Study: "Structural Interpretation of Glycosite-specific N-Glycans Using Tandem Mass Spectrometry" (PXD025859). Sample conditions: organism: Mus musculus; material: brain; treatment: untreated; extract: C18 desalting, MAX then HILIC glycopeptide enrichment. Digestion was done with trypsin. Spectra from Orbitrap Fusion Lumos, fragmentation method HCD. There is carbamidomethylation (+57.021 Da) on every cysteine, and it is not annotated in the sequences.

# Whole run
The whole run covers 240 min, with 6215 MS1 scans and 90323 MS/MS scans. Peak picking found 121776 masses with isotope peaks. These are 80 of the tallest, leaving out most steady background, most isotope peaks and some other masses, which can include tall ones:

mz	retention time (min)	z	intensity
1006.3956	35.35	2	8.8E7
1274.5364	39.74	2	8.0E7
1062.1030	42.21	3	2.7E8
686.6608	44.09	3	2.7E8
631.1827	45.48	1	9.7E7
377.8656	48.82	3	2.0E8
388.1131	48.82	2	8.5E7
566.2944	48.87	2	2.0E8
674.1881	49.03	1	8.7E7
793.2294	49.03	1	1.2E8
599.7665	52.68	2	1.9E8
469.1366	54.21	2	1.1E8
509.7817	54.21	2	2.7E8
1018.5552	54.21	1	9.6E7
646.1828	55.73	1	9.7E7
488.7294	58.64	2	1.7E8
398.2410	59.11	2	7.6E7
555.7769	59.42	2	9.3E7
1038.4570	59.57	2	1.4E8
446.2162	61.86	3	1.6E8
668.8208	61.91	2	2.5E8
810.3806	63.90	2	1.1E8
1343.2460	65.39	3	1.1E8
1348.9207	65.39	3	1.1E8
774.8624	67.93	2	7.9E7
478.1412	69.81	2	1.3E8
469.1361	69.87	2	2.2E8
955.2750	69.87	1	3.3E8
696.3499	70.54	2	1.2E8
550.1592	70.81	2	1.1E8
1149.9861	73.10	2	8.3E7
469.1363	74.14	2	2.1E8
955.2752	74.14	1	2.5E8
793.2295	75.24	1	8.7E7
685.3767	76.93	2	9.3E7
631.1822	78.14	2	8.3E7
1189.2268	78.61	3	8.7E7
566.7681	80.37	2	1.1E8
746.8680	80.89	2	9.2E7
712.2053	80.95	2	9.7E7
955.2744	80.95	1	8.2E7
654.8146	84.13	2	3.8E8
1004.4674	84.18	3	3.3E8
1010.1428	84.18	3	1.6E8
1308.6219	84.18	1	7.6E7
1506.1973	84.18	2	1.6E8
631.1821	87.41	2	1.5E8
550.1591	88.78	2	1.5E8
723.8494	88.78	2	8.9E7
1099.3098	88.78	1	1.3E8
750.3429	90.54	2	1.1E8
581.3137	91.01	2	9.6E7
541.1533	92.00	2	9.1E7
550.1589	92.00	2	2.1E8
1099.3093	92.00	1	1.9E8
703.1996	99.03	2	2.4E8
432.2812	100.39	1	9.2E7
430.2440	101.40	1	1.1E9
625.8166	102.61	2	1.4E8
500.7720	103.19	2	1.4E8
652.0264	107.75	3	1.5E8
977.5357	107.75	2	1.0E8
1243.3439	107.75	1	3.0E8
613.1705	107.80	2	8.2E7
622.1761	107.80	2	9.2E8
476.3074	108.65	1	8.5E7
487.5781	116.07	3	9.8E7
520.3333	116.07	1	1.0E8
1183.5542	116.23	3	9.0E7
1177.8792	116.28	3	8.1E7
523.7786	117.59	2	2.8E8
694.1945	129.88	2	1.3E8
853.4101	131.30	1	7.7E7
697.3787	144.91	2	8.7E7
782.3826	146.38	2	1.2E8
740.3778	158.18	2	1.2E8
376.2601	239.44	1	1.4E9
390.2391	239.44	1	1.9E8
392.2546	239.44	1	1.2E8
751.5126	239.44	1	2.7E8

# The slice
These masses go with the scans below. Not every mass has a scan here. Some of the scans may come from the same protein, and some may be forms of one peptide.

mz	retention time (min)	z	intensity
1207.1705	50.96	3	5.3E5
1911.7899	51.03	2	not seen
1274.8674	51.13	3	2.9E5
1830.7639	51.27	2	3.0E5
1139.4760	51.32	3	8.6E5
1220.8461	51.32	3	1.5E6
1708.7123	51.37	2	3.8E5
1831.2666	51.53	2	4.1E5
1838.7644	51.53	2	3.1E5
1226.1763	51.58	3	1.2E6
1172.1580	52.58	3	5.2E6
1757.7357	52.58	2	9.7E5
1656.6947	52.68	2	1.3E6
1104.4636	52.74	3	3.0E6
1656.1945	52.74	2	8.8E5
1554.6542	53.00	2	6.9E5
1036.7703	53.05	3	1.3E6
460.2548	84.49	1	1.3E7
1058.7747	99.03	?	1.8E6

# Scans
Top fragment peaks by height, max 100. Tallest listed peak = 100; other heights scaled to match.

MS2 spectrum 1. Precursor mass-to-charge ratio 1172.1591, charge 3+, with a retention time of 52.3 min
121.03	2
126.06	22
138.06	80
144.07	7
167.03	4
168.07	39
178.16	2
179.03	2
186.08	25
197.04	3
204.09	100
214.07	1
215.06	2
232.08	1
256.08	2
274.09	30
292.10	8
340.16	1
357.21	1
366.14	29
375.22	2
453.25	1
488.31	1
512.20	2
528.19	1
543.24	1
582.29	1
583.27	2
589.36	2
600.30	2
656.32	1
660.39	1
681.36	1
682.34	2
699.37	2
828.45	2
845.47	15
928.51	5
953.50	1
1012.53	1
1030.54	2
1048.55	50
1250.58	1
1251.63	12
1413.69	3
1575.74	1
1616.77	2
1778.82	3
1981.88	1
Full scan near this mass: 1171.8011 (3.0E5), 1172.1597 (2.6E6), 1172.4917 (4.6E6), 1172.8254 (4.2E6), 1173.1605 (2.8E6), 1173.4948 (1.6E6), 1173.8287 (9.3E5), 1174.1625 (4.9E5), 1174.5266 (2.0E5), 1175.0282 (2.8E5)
Match: AN[Glycan:HexNAc7Hex5Fuc1NeuAc1]ATIEVK (prob. 90%)
Fragment ions:
HexNAc fragment oxonium: 138.06
HexNAc fragment oxonium: 144.07
HexNAc-2H2O oxonium: 168.07
HexNAc-H2O oxonium: 186.08
HexNAc oxonium: 204.09
NeuAc-H2O oxonium: 274.09
NeuAc oxonium: 292.10
b4-H2O: 340.16
y3-H2O: 357.21
HexHexNAc oxonium: 366.14
y3: 375.22
b5-H2O: 453.25
y4: 488.31
HexHexNAcFuc oxonium: 512.20
Hex2HexNAc oxonium: 528.19
b6-H2O: 582.29
b6-NH3: 583.27
y5: 589.36
b6: 600.30
y6: 660.39
b7-H2O: 681.36
b7-NH3: 682.34
b7: 699.37
Y0: 845.47
Y1: 1048.55
Y2: 1251.63
Y3: 1413.69
Y4: 1575.74

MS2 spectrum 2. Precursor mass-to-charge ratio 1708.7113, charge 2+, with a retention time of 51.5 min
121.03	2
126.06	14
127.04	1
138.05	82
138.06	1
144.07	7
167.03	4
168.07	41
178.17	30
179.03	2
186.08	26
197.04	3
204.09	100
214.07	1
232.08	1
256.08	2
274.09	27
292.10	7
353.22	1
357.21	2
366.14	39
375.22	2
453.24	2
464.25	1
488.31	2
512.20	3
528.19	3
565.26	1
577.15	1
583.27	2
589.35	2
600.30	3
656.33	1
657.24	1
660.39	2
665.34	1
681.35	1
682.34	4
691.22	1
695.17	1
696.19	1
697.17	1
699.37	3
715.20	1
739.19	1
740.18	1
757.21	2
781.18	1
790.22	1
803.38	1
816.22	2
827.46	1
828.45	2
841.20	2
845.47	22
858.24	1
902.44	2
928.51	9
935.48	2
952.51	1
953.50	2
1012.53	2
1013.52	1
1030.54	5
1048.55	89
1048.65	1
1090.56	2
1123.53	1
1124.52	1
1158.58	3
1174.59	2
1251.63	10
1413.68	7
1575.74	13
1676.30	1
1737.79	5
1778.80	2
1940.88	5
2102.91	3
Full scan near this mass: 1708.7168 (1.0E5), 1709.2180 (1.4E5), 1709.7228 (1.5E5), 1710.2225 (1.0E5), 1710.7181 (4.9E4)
Match: ANATIEVK, glycosylated (about 2571 Da of glycan, composition uncertain) (prob. 90%)
Fragment ions:
HexNAc fragment oxonium: 138.05
HexNAc fragment oxonium: 144.07
HexNAc-2H2O oxonium: 168.07
HexNAc-H2O oxonium: 186.08
HexNAc oxonium: 204.09
NeuAc-H2O oxonium: 274.09
NeuAc oxonium: 292.10
y3-H2O: 357.21
HexHexNAc oxonium: 366.14
y3: 375.22
b5-H2O: 453.24
y4: 488.31
HexHexNAcFuc oxonium: 512.20
Hex2HexNAc oxonium: 528.19
b6-NH3: 583.27
y5: 589.35
b6: 600.30
HexHexNAcNeuAc oxonium: 657.24
y6: 660.39
b7-H2O: 681.35
b7-NH3: 682.34
b7: 699.37
Y0: 845.47
Y1: 1048.55
Y2: 1251.63
Y3: 1413.68
Y4: 1575.74
Y5: 1737.79

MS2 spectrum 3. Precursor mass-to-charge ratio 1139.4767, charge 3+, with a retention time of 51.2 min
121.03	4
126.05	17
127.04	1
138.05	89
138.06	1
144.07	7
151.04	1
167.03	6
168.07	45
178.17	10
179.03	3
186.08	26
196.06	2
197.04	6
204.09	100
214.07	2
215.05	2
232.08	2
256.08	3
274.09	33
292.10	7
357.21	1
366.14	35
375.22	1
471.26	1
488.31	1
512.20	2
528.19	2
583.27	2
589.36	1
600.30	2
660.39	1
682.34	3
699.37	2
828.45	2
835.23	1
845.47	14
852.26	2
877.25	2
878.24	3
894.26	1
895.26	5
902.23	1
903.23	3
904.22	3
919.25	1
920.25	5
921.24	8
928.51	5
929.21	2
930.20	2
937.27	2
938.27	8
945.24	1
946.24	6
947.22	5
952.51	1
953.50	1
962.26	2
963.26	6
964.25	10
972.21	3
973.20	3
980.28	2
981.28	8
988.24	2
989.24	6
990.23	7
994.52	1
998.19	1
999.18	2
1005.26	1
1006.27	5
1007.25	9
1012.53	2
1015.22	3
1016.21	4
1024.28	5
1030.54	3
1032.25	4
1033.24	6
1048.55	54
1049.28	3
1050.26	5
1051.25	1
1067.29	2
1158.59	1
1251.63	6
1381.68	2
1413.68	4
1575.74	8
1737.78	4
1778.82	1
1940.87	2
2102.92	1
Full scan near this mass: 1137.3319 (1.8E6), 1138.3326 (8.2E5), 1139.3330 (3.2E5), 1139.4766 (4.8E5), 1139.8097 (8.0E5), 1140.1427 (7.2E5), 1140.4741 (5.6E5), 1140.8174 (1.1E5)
Match: ANATIEVK with an N-glycan of about 2571 Da, composition not settled (prob. 90%)
Fragment ions:
HexNAc fragment oxonium: 138.05
HexNAc fragment oxonium: 144.07
HexNAc-2H2O oxonium: 168.07
HexNAc-H2O oxonium: 186.08
HexNAc oxonium: 204.09
NeuAc-H2O oxonium: 274.09
NeuAc oxonium: 292.10
y3-H2O: 357.21
HexHexNAc oxonium: 366.14
y3: 375.22
b5: 471.26
y4: 488.31
HexHexNAcFuc oxonium: 512.20
Hex2HexNAc oxonium: 528.19
b6-NH3: 583.27
y5: 589.36
b6: 600.30
y6: 660.39
b7-NH3: 682.34
b7: 699.37
Y0: 845.47
Y1: 1048.55
Y2: 1251.63
Y3: 1413.68
Y4: 1575.74
Y5: 1737.78

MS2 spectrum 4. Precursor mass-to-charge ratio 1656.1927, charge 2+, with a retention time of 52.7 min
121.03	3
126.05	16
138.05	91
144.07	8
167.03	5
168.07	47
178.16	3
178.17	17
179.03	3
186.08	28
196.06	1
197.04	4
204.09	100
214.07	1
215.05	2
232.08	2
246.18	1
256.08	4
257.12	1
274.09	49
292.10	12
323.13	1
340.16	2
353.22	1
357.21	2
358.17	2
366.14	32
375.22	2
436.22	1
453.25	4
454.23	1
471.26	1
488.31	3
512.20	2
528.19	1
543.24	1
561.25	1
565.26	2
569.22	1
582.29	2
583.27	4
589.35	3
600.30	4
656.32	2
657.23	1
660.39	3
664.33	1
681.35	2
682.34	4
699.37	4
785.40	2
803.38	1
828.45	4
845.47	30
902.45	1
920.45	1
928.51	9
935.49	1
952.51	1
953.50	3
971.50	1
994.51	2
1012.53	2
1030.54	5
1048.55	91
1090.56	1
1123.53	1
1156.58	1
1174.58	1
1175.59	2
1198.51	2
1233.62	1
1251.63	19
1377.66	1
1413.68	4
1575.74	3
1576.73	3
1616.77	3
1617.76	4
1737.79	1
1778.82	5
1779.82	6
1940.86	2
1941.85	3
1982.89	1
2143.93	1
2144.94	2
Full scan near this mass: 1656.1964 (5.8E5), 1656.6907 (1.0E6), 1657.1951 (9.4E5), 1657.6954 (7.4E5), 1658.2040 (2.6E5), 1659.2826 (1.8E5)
Match: AN[Glycan:HexNAc6Hex5Fuc1NeuAc1]ATIEVK (prob. 90%)
Fragment ions:
HexNAc fragment oxonium: 138.05
HexNAc fragment oxonium: 144.07
HexNAc-2H2O oxonium: 168.07
HexNAc-H2O oxonium: 186.08
HexNAc oxonium: 204.09
y2: 246.18
b3: 257.12
NeuAc-H2O oxonium: 274.09
NeuAc oxonium: 292.10
b4-H2O: 340.16
y3-H2O: 357.21
b4: 358.17
HexHexNAc oxonium: 366.14
y3: 375.22
b5-H2O: 453.25
b5-NH3: 454.23
b5: 471.26
y4: 488.31
HexHexNAcFuc oxonium: 512.20
Hex2HexNAc oxonium: 528.19
b6-H2O: 582.29
b6-NH3: 583.27
y5: 589.35
b6: 600.30
HexHexNAcNeuAc oxonium: 657.23
y6: 660.39
b7-H2O: 681.35
b7-NH3: 682.34
b7: 699.37
Y0: 845.47
Y1: 1048.55
Y2: 1251.63
Y3: 1413.68
Y4: 1575.74
Y4 M+1: 1576.73
Y5: 1737.79

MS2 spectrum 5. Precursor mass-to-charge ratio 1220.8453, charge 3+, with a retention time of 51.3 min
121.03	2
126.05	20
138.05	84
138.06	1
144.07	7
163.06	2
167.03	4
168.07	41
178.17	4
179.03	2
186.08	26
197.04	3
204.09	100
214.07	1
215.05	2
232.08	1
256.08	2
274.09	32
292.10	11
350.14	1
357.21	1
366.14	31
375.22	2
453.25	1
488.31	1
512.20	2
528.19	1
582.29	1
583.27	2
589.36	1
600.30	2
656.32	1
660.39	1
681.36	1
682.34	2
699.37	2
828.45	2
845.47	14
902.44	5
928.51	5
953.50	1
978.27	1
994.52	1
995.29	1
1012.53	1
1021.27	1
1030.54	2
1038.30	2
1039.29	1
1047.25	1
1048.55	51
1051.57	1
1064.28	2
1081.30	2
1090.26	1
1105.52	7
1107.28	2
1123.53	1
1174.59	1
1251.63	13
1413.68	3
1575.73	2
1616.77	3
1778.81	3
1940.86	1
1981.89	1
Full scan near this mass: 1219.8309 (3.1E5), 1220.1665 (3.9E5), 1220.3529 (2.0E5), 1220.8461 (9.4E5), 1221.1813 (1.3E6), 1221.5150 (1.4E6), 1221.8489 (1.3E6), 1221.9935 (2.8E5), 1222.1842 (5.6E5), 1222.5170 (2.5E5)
Match: ANATIEVK with an N-glycan of about 2815 Da, composition not settled (prob. 90%)
Fragment ions:
HexNAc fragment oxonium: 138.05
HexNAc fragment oxonium: 144.07
HexNAc-2H2O oxonium: 168.07
HexNAc-H2O oxonium: 186.08
HexNAc oxonium: 204.09
NeuAc-H2O oxonium: 274.09
NeuAc oxonium: 292.10
y3-H2O: 357.21
HexHexNAc oxonium: 366.14
y3: 375.22
b5-H2O: 453.25
y4: 488.31
HexHexNAcFuc oxonium: 512.20
Hex2HexNAc oxonium: 528.19
b6-H2O: 582.29
b6-NH3: 583.27
y5: 589.36
b6: 600.30
y6: 660.39
b7-H2O: 681.36
b7-NH3: 682.34
b7: 699.37
Y0: 845.47
Y1: 1048.55
Y2: 1251.63
Y3: 1413.68
Y4: 1575.73

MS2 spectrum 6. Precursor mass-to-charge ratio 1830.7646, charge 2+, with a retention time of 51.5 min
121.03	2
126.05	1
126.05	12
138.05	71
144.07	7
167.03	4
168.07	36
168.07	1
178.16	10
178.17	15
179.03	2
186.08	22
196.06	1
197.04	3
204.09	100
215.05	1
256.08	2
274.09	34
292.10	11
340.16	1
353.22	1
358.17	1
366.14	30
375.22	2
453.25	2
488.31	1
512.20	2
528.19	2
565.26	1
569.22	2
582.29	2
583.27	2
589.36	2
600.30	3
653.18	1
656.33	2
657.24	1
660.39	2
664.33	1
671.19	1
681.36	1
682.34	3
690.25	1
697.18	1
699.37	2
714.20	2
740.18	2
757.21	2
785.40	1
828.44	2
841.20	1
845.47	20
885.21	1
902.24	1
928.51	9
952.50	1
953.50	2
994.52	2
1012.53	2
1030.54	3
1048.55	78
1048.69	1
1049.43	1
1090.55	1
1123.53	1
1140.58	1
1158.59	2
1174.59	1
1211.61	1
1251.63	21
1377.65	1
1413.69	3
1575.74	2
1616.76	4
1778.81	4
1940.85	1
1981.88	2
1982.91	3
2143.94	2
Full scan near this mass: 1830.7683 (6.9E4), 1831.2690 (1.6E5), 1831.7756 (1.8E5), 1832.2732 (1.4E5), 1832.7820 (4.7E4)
Match: ANATIEVK, glycosylated (about 2815 Da of glycan, composition uncertain) (prob. 90%)
Fragment ions:
HexNAc fragment oxonium: 138.05
HexNAc fragment oxonium: 144.07
HexNAc-2H2O oxonium: 168.07
HexNAc-H2O oxonium: 186.08
HexNAc oxonium: 204.09
NeuAc-H2O oxonium: 274.09
NeuAc oxonium: 292.10
b4-H2O: 340.16
b4: 358.17
HexHexNAc oxonium: 366.14
y3: 375.22
b5-H2O: 453.25
y4: 488.31
HexHexNAcFuc oxonium: 512.20
Hex2HexNAc oxonium: 528.19
b6-H2O: 582.29
b6-NH3: 583.27
y5: 589.36
b6: 600.30
HexHexNAcNeuAc oxonium: 657.24
y6: 660.39
b7-H2O: 681.36
b7-NH3: 682.34
b7: 699.37
Y0: 845.47
Y1: 1048.55
Y2: 1251.63
Y3: 1413.69
Y4: 1575.74

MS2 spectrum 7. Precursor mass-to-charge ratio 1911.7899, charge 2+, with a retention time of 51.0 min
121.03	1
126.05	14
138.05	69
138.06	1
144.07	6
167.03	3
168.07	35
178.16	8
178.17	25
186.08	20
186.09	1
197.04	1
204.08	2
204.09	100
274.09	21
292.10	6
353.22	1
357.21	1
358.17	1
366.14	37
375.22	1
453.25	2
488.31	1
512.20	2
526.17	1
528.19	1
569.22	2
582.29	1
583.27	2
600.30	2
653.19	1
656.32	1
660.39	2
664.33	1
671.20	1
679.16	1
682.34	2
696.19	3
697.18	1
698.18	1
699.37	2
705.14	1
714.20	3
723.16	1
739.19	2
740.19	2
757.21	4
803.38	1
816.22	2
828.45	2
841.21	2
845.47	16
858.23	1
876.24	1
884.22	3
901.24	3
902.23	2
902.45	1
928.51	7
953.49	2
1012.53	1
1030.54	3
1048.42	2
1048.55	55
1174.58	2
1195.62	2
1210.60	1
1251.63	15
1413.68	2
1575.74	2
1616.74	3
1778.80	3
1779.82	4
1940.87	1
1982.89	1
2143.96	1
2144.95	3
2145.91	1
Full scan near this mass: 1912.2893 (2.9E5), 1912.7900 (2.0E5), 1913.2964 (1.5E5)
Match: ANATIEVK, glycosylated (about 2977 Da of glycan, composition uncertain) (prob. 90%)
Fragment ions:
HexNAc fragment oxonium: 138.05
HexNAc fragment oxonium: 144.07
HexNAc-2H2O oxonium: 168.07
HexNAc-H2O oxonium: 186.08
b2: 186.09
HexNAc oxonium: 204.09
NeuAc-H2O oxonium: 274.09
NeuAc oxonium: 292.10
y3-H2O: 357.21
b4: 358.17
HexHexNAc oxonium: 366.14
y3: 375.22
b5-H2O: 453.25
y4: 488.31
HexHexNAcFuc oxonium: 512.20
Hex2HexNAc oxonium: 528.19
b6-H2O: 582.29
b6-NH3: 583.27
b6: 600.30
y6: 660.39
b7-NH3: 682.34
b7: 699.37
Y0: 845.47
Y1: 1048.55
Y2: 1251.63
Y3: 1413.68
Y4: 1575.74

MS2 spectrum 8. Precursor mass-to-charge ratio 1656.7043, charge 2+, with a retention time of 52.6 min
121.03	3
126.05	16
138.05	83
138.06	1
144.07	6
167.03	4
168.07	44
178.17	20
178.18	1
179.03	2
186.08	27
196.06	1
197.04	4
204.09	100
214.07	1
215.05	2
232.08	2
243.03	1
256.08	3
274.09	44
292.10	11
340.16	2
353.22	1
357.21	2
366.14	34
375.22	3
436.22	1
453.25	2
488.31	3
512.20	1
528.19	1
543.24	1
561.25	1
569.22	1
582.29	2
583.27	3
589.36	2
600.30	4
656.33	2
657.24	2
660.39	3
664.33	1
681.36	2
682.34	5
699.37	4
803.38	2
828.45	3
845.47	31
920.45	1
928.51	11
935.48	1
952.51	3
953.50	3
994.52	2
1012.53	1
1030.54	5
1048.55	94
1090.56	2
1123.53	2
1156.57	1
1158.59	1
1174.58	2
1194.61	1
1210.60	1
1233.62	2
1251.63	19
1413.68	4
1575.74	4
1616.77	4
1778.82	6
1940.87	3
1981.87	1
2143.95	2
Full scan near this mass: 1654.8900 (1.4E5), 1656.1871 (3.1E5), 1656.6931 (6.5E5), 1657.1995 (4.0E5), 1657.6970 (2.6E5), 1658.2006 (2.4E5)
Match: ANATIEVK plus an N-glycan near 2467 Da; its composition is open (prob. 90%)
Fragment ions:
HexNAc fragment oxonium: 138.05
HexNAc fragment oxonium: 144.07
HexNAc-2H2O oxonium: 168.07
HexNAc-H2O oxonium: 186.08
HexNAc oxonium: 204.09
b4-H2O: 340.16
y3-H2O: 357.21
HexHexNAc oxonium: 366.14
y3: 375.22
b5-H2O: 453.25
y4: 488.31
HexHexNAcFuc oxonium: 512.20
Hex2HexNAc oxonium: 528.19
b6-H2O: 582.29
b6-NH3: 583.27
y5: 589.36
b6: 600.30
y6: 660.39
b7-H2O: 681.36
b7-NH3: 682.34
b7: 699.37
Y0: 845.47
Y1: 1048.55
Y1+Fuc: 1194.61
Y2: 1251.63
Y3: 1413.68
Y4: 1575.74

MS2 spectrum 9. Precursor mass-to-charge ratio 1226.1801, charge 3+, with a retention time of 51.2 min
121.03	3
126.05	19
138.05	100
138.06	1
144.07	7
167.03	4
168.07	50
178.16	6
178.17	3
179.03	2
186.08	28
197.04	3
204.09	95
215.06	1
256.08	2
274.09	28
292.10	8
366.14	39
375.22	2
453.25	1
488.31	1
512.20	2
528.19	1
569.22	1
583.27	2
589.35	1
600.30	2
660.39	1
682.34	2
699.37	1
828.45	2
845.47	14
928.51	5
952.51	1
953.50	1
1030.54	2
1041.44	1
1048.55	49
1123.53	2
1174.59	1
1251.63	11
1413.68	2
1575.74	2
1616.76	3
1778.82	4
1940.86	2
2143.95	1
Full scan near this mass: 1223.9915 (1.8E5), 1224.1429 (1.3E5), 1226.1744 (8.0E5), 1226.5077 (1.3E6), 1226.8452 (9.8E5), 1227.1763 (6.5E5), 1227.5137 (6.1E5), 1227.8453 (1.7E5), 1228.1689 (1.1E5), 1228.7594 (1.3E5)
Match: ANATIEVK carrying about 2831 Da of N-glycan of unsettled composition (prob. 90%)
Fragment ions:
HexNAc fragment oxonium: 138.05
HexNAc fragment oxonium: 144.07
HexNAc-2H2O oxonium: 168.07
HexNAc-H2O oxonium: 186.08
HexNAc oxonium: 204.09
NeuAc-H2O oxonium: 274.09
NeuAc oxonium: 292.10
HexHexNAc oxonium: 366.14
y3: 375.22
b5-H2O: 453.25
y4: 488.31
HexHexNAcFuc oxonium: 512.20
Hex2HexNAc oxonium: 528.19
b6-NH3: 583.27
y5: 589.35
b6: 600.30
y6: 660.39
b7-NH3: 682.34
b7: 699.37
Y0: 845.47
Y1: 1048.55
Y2: 1251.63
Y3: 1413.68
Y4: 1575.74

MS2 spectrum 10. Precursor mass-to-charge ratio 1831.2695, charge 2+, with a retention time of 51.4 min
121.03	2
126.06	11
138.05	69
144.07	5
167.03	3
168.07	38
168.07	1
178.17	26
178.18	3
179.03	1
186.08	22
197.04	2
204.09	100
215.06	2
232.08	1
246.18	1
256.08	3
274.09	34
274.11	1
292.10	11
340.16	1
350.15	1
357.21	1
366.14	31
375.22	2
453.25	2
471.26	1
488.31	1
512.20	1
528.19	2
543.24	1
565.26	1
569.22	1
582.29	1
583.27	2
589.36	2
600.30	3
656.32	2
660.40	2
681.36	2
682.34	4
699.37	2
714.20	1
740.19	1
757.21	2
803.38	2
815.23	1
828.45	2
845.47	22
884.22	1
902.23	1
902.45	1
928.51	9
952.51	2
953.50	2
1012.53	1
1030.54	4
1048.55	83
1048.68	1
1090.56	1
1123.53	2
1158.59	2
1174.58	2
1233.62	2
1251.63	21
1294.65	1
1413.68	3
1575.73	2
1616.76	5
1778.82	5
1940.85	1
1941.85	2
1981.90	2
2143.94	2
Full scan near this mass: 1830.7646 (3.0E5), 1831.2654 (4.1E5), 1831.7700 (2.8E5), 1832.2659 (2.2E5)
Match: ANATIEVK with an N-glycan of about 2815 Da, composition not settled, taking the precursor as the M+1 isotope peak (prob. 90%)
Fragment ions:
HexNAc fragment oxonium: 138.05
HexNAc fragment oxonium: 144.07
HexNAc-2H2O oxonium: 168.07
HexNAc-H2O oxonium: 186.08
HexNAc oxonium: 204.09
y2: 246.18
NeuAc-H2O oxonium: 274.09
NeuAc oxonium: 292.10
b4-H2O: 340.16
y3-H2O: 357.21
HexHexNAc oxonium: 366.14
y3: 375.22
b5-H2O: 453.25
b5: 471.26
y4: 488.31
HexHexNAcFuc oxonium: 512.20
Hex2HexNAc oxonium: 528.19
b6-H2O: 582.29
b6-NH3: 583.27
y5: 589.36
b6: 600.30
y6: 660.40
b7-H2O: 681.36
b7-NH3: 682.34
b7: 699.37
Y0: 845.47
Y1: 1048.55
Y2: 1251.63
Y3: 1413.68
Y4: 1575.73

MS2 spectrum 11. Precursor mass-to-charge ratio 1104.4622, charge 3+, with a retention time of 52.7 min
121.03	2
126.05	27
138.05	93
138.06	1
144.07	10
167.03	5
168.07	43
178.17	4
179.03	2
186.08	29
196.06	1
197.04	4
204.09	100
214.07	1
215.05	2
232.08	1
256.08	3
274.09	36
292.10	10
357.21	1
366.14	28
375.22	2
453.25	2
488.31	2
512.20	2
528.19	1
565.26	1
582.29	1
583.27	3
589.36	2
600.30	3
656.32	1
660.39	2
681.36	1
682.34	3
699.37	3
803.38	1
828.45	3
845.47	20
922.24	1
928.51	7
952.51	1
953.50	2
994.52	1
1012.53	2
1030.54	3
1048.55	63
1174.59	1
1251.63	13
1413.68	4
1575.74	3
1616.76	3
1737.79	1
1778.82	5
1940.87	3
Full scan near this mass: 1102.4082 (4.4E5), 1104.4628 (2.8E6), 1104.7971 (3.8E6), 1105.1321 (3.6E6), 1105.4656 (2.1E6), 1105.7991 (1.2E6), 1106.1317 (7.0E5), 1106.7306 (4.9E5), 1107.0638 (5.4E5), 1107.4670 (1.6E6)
Match: AN[Glycan:HexNAc6Hex5Fuc1NeuAc1]ATIEVK (prob. 90%)
Fragment ions:
HexNAc fragment oxonium: 138.05
HexNAc fragment oxonium: 144.07
HexNAc-2H2O oxonium: 168.07
HexNAc-H2O oxonium: 186.08
HexNAc oxonium: 204.09
NeuAc-H2O oxonium: 274.09
NeuAc oxonium: 292.10
y3-H2O: 357.21
HexHexNAc oxonium: 366.14
y3: 375.22
b5-H2O: 453.25
y4: 488.31
HexHexNAcFuc oxonium: 512.20
Hex2HexNAc oxonium: 528.19
b6-H2O: 582.29
b6-NH3: 583.27
y5: 589.36
b6: 600.30
y6: 660.39
b7-H2O: 681.36
b7-NH3: 682.34
b7: 699.37
Y0: 845.47
Y1: 1048.55
Y2: 1251.63
Y3: 1413.68
Y4: 1575.74
Y5: 1737.79

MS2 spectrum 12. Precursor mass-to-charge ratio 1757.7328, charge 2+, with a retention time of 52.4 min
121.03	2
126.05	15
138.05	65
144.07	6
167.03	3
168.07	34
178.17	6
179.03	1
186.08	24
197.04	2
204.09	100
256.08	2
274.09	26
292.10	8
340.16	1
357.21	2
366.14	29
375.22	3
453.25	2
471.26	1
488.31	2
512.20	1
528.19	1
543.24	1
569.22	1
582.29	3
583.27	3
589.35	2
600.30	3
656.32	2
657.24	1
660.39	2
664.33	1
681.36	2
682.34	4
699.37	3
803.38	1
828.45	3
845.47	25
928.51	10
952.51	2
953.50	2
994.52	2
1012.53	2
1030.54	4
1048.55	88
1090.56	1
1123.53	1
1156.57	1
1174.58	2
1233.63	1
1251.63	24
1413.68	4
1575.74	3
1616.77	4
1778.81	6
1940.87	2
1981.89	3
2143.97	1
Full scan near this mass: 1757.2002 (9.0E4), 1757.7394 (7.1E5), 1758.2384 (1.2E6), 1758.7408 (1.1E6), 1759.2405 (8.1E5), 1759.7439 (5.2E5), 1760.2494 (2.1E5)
Match: AN[Glycan:HexNAc7Hex5Fuc1NeuAc1]ATIEVK (prob. 90%)
Fragment ions:
HexNAc fragment oxonium: 138.05
HexNAc fragment oxonium: 144.07
HexNAc-2H2O oxonium: 168.07
HexNAc-H2O oxonium: 186.08
HexNAc oxonium: 204.09
NeuAc-H2O oxonium: 274.09
NeuAc oxonium: 292.10
b4-H2O: 340.16
y3-H2O: 357.21
HexHexNAc oxonium: 366.14
y3: 375.22
b5-H2O: 453.25
b5: 471.26
y4: 488.31
HexHexNAcFuc oxonium: 512.20
Hex2HexNAc oxonium: 528.19
b6-H2O: 582.29
b6-NH3: 583.27
y5: 589.35
b6: 600.30
HexHexNAcNeuAc oxonium: 657.24
y6: 660.39
b7-H2O: 681.36
b7-NH3: 682.34
b7: 699.37
Y0: 845.47
Y1: 1048.55
Y2: 1251.63
Y3: 1413.68
Y4: 1575.74

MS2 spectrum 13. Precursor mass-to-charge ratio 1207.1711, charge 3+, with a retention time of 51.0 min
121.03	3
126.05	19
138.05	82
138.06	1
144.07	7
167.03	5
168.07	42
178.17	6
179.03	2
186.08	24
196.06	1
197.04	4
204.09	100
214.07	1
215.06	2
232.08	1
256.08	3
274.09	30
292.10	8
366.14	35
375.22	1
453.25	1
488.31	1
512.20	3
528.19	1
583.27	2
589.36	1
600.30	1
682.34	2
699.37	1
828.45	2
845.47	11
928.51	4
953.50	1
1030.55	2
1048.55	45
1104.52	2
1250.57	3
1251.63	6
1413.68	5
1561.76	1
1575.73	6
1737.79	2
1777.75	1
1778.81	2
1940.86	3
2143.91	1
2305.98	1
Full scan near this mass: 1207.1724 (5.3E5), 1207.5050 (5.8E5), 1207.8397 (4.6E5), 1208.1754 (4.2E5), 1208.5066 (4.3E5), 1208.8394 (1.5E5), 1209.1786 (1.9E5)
Match: ANATIEVK plus an N-glycan near 2774 Da; its composition is open (prob. 90%)
Fragment ions:
HexNAc fragment oxonium: 138.05
HexNAc fragment oxonium: 144.07
HexNAc-2H2O oxonium: 168.07
HexNAc-H2O oxonium: 186.08
HexNAc oxonium: 204.09
NeuAc-H2O oxonium: 274.09
NeuAc oxonium: 292.10
HexHexNAc oxonium: 366.14
y3: 375.22
b5-H2O: 453.25
y4: 488.31
HexHexNAcFuc oxonium: 512.20
Hex2HexNAc oxonium: 528.19
b6-NH3: 583.27
y5: 589.36
b6: 600.30
b7-NH3: 682.34
b7: 699.37
Y0: 845.47
Y1: 1048.55
Y2: 1251.63
Y3: 1413.68
Y4: 1575.73
Y5: 1737.79

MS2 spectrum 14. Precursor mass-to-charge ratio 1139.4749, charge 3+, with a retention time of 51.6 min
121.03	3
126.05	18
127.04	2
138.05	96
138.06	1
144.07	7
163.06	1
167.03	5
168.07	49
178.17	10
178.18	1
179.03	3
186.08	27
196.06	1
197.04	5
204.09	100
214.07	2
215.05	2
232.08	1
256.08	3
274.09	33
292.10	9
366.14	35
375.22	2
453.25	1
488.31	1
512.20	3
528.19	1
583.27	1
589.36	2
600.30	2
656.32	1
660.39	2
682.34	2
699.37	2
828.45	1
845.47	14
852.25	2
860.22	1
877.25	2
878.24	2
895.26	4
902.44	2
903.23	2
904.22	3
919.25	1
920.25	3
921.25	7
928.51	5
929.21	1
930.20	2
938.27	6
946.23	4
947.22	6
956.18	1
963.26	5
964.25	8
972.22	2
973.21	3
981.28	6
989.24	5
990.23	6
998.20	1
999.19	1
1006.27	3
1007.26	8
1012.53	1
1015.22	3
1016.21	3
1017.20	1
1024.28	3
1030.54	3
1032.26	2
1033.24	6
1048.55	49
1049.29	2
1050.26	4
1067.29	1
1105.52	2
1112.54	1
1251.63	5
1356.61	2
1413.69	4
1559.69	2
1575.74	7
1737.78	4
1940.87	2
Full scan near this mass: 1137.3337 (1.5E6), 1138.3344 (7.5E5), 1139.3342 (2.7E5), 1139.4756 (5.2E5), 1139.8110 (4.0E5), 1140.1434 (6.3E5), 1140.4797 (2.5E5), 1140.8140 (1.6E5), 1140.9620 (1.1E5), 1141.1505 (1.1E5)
Match: ANATIEVK carrying about 2571 Da of N-glycan of unsettled composition (prob. 90%)
Fragment ions:
HexNAc fragment oxonium: 138.05
HexNAc fragment oxonium: 144.07
HexNAc-2H2O oxonium: 168.07
HexNAc-H2O oxonium: 186.08
HexNAc oxonium: 204.09
NeuAc-H2O oxonium: 274.09
NeuAc oxonium: 292.10
HexHexNAc oxonium: 366.14
y3: 375.22
b5-H2O: 453.25
y4: 488.31
HexHexNAcFuc oxonium: 512.20
Hex2HexNAc oxonium: 528.19
b6-NH3: 583.27
y5: 589.36
b6: 600.30
y6: 660.39
b7-NH3: 682.34
b7: 699.37
Y0: 845.47
Y1: 1048.55
Y2: 1251.63
Y3: 1413.69
Y4: 1575.74
Y5: 1737.78

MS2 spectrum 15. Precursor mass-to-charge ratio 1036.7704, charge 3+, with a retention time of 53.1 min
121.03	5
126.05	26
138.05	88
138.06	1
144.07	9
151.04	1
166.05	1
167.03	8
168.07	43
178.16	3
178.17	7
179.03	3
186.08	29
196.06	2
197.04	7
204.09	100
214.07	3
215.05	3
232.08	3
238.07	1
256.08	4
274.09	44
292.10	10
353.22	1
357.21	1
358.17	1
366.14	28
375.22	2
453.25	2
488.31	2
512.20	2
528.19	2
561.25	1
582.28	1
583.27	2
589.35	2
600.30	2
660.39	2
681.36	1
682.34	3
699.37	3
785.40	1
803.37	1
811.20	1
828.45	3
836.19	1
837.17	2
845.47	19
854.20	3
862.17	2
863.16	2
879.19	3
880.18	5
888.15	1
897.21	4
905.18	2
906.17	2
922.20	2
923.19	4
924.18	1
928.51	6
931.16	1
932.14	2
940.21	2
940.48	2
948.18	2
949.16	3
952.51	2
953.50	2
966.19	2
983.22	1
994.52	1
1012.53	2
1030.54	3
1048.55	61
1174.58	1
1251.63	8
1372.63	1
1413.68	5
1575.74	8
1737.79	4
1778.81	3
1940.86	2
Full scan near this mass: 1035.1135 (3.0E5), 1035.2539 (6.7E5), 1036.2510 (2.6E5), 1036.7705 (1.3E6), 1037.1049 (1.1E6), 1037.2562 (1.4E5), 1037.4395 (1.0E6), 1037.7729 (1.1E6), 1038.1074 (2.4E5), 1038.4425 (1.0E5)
Match: AN[Glycan:HexNAc5Hex5Fuc1NeuAc1]ATIEVK (prob. 90%)
Fragment ions:
HexNAc fragment oxonium: 138.05
HexNAc fragment oxonium: 144.07
HexNAc-2H2O oxonium: 168.07
HexNAc-H2O oxonium: 186.08
HexNAc oxonium: 204.09
NeuAc-H2O oxonium: 274.09
NeuAc oxonium: 292.10
y3-H2O: 357.21
b4: 358.17
HexHexNAc oxonium: 366.14
y3: 375.22
b5-H2O: 453.25
y4: 488.31
HexHexNAcFuc oxonium: 512.20
Hex2HexNAc oxonium: 528.19
b6-H2O: 582.28
b6-NH3: 583.27
y5: 589.35
b6: 600.30
y6: 660.39
b7-H2O: 681.36
b7-NH3: 682.34
b7: 699.37
Y0: 845.47
Y1: 1048.55
Y2: 1251.63
Y3: 1413.68
Y4: 1575.74
Y5: 1737.79

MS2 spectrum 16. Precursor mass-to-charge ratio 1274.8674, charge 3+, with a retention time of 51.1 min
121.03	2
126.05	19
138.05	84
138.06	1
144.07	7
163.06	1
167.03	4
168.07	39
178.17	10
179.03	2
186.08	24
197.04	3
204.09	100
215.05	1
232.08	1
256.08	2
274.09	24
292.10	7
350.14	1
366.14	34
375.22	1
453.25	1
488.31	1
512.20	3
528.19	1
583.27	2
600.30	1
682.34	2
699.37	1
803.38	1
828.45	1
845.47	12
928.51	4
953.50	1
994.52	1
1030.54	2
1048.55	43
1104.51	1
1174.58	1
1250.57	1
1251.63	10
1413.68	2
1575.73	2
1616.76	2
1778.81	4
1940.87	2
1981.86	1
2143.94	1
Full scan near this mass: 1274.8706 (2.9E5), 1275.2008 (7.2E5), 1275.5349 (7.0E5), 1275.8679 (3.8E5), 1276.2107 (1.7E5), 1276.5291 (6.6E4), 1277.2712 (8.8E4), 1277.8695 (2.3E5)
Match: ANATIEVK with an N-glycan of about 2977 Da, composition not settled (prob. 90%)
Fragment ions:
HexNAc fragment oxonium: 138.05
HexNAc fragment oxonium: 144.07
HexNAc-2H2O oxonium: 168.07
HexNAc-H2O oxonium: 186.08
HexNAc oxonium: 204.09
NeuAc-H2O oxonium: 274.09
NeuAc oxonium: 292.10
HexHexNAc oxonium: 366.14
y3: 375.22
b5-H2O: 453.25
y4: 488.31
HexHexNAcFuc oxonium: 512.20
Hex2HexNAc oxonium: 528.19
b6-NH3: 583.27
b6: 600.30
b7-NH3: 682.34
b7: 699.37
Y0: 845.47
Y1: 1048.55
Y2: 1251.63
Y3: 1413.68
Y4: 1575.73

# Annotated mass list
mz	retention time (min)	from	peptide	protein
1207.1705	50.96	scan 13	ANATIEVK carrying about 2774 Da of N-glycan of unsettled composition	Nptn
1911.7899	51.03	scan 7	ANATIEVK carrying about 2977 Da of N-glycan of unsettled composition	Nptn
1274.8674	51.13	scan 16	ANATIEVK, glycosylated (about 2977 Da of glycan, composition uncertain)	Nptn
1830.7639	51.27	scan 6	ANATIEVK with an N-glycan of about 2815 Da, composition not settled	Nptn
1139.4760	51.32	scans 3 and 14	ANATIEVK plus an N-glycan near 2571 Da; its composition is open	Nptn
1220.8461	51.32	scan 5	ANATIEVK carrying about 2815 Da of N-glycan of unsettled composition	Nptn
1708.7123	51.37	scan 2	ANATIEVK, glycosylated (about 2571 Da of glycan, composition uncertain)	Nptn
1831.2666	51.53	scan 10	ANATIEVK, glycosylated (about 2815 Da of glycan, composition uncertain), taking the precursor as the M+1 isotope peak	Nptn
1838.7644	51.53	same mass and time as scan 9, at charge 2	ANATIEVK plus an N-glycan near 2831 Da; its composition is open	Nptn
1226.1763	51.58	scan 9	ANATIEVK with an N-glycan of about 2831 Da, composition not settled	Nptn
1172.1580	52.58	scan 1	AN[Glycan:HexNAc7Hex5Fuc1NeuAc1]ATIEVK	Nptn
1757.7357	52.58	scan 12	AN[Glycan:HexNAc7Hex5Fuc1NeuAc1]ATIEVK	Nptn
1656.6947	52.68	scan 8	ANATIEVK, glycosylated (about 2467 Da of glycan, composition uncertain)	Nptn
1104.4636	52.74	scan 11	AN[Glycan:HexNAc6Hex5Fuc1NeuAc1]ATIEVK	Nptn
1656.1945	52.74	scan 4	AN[Glycan:HexNAc6Hex5Fuc1NeuAc1]ATIEVK	Nptn
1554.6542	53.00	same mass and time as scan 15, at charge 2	AN[Glycan:HexNAc5Hex5Fuc1NeuAc1]ATIEVK	Nptn
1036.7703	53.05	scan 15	AN[Glycan:HexNAc5Hex5Fuc1NeuAc1]ATIEVK	Nptn
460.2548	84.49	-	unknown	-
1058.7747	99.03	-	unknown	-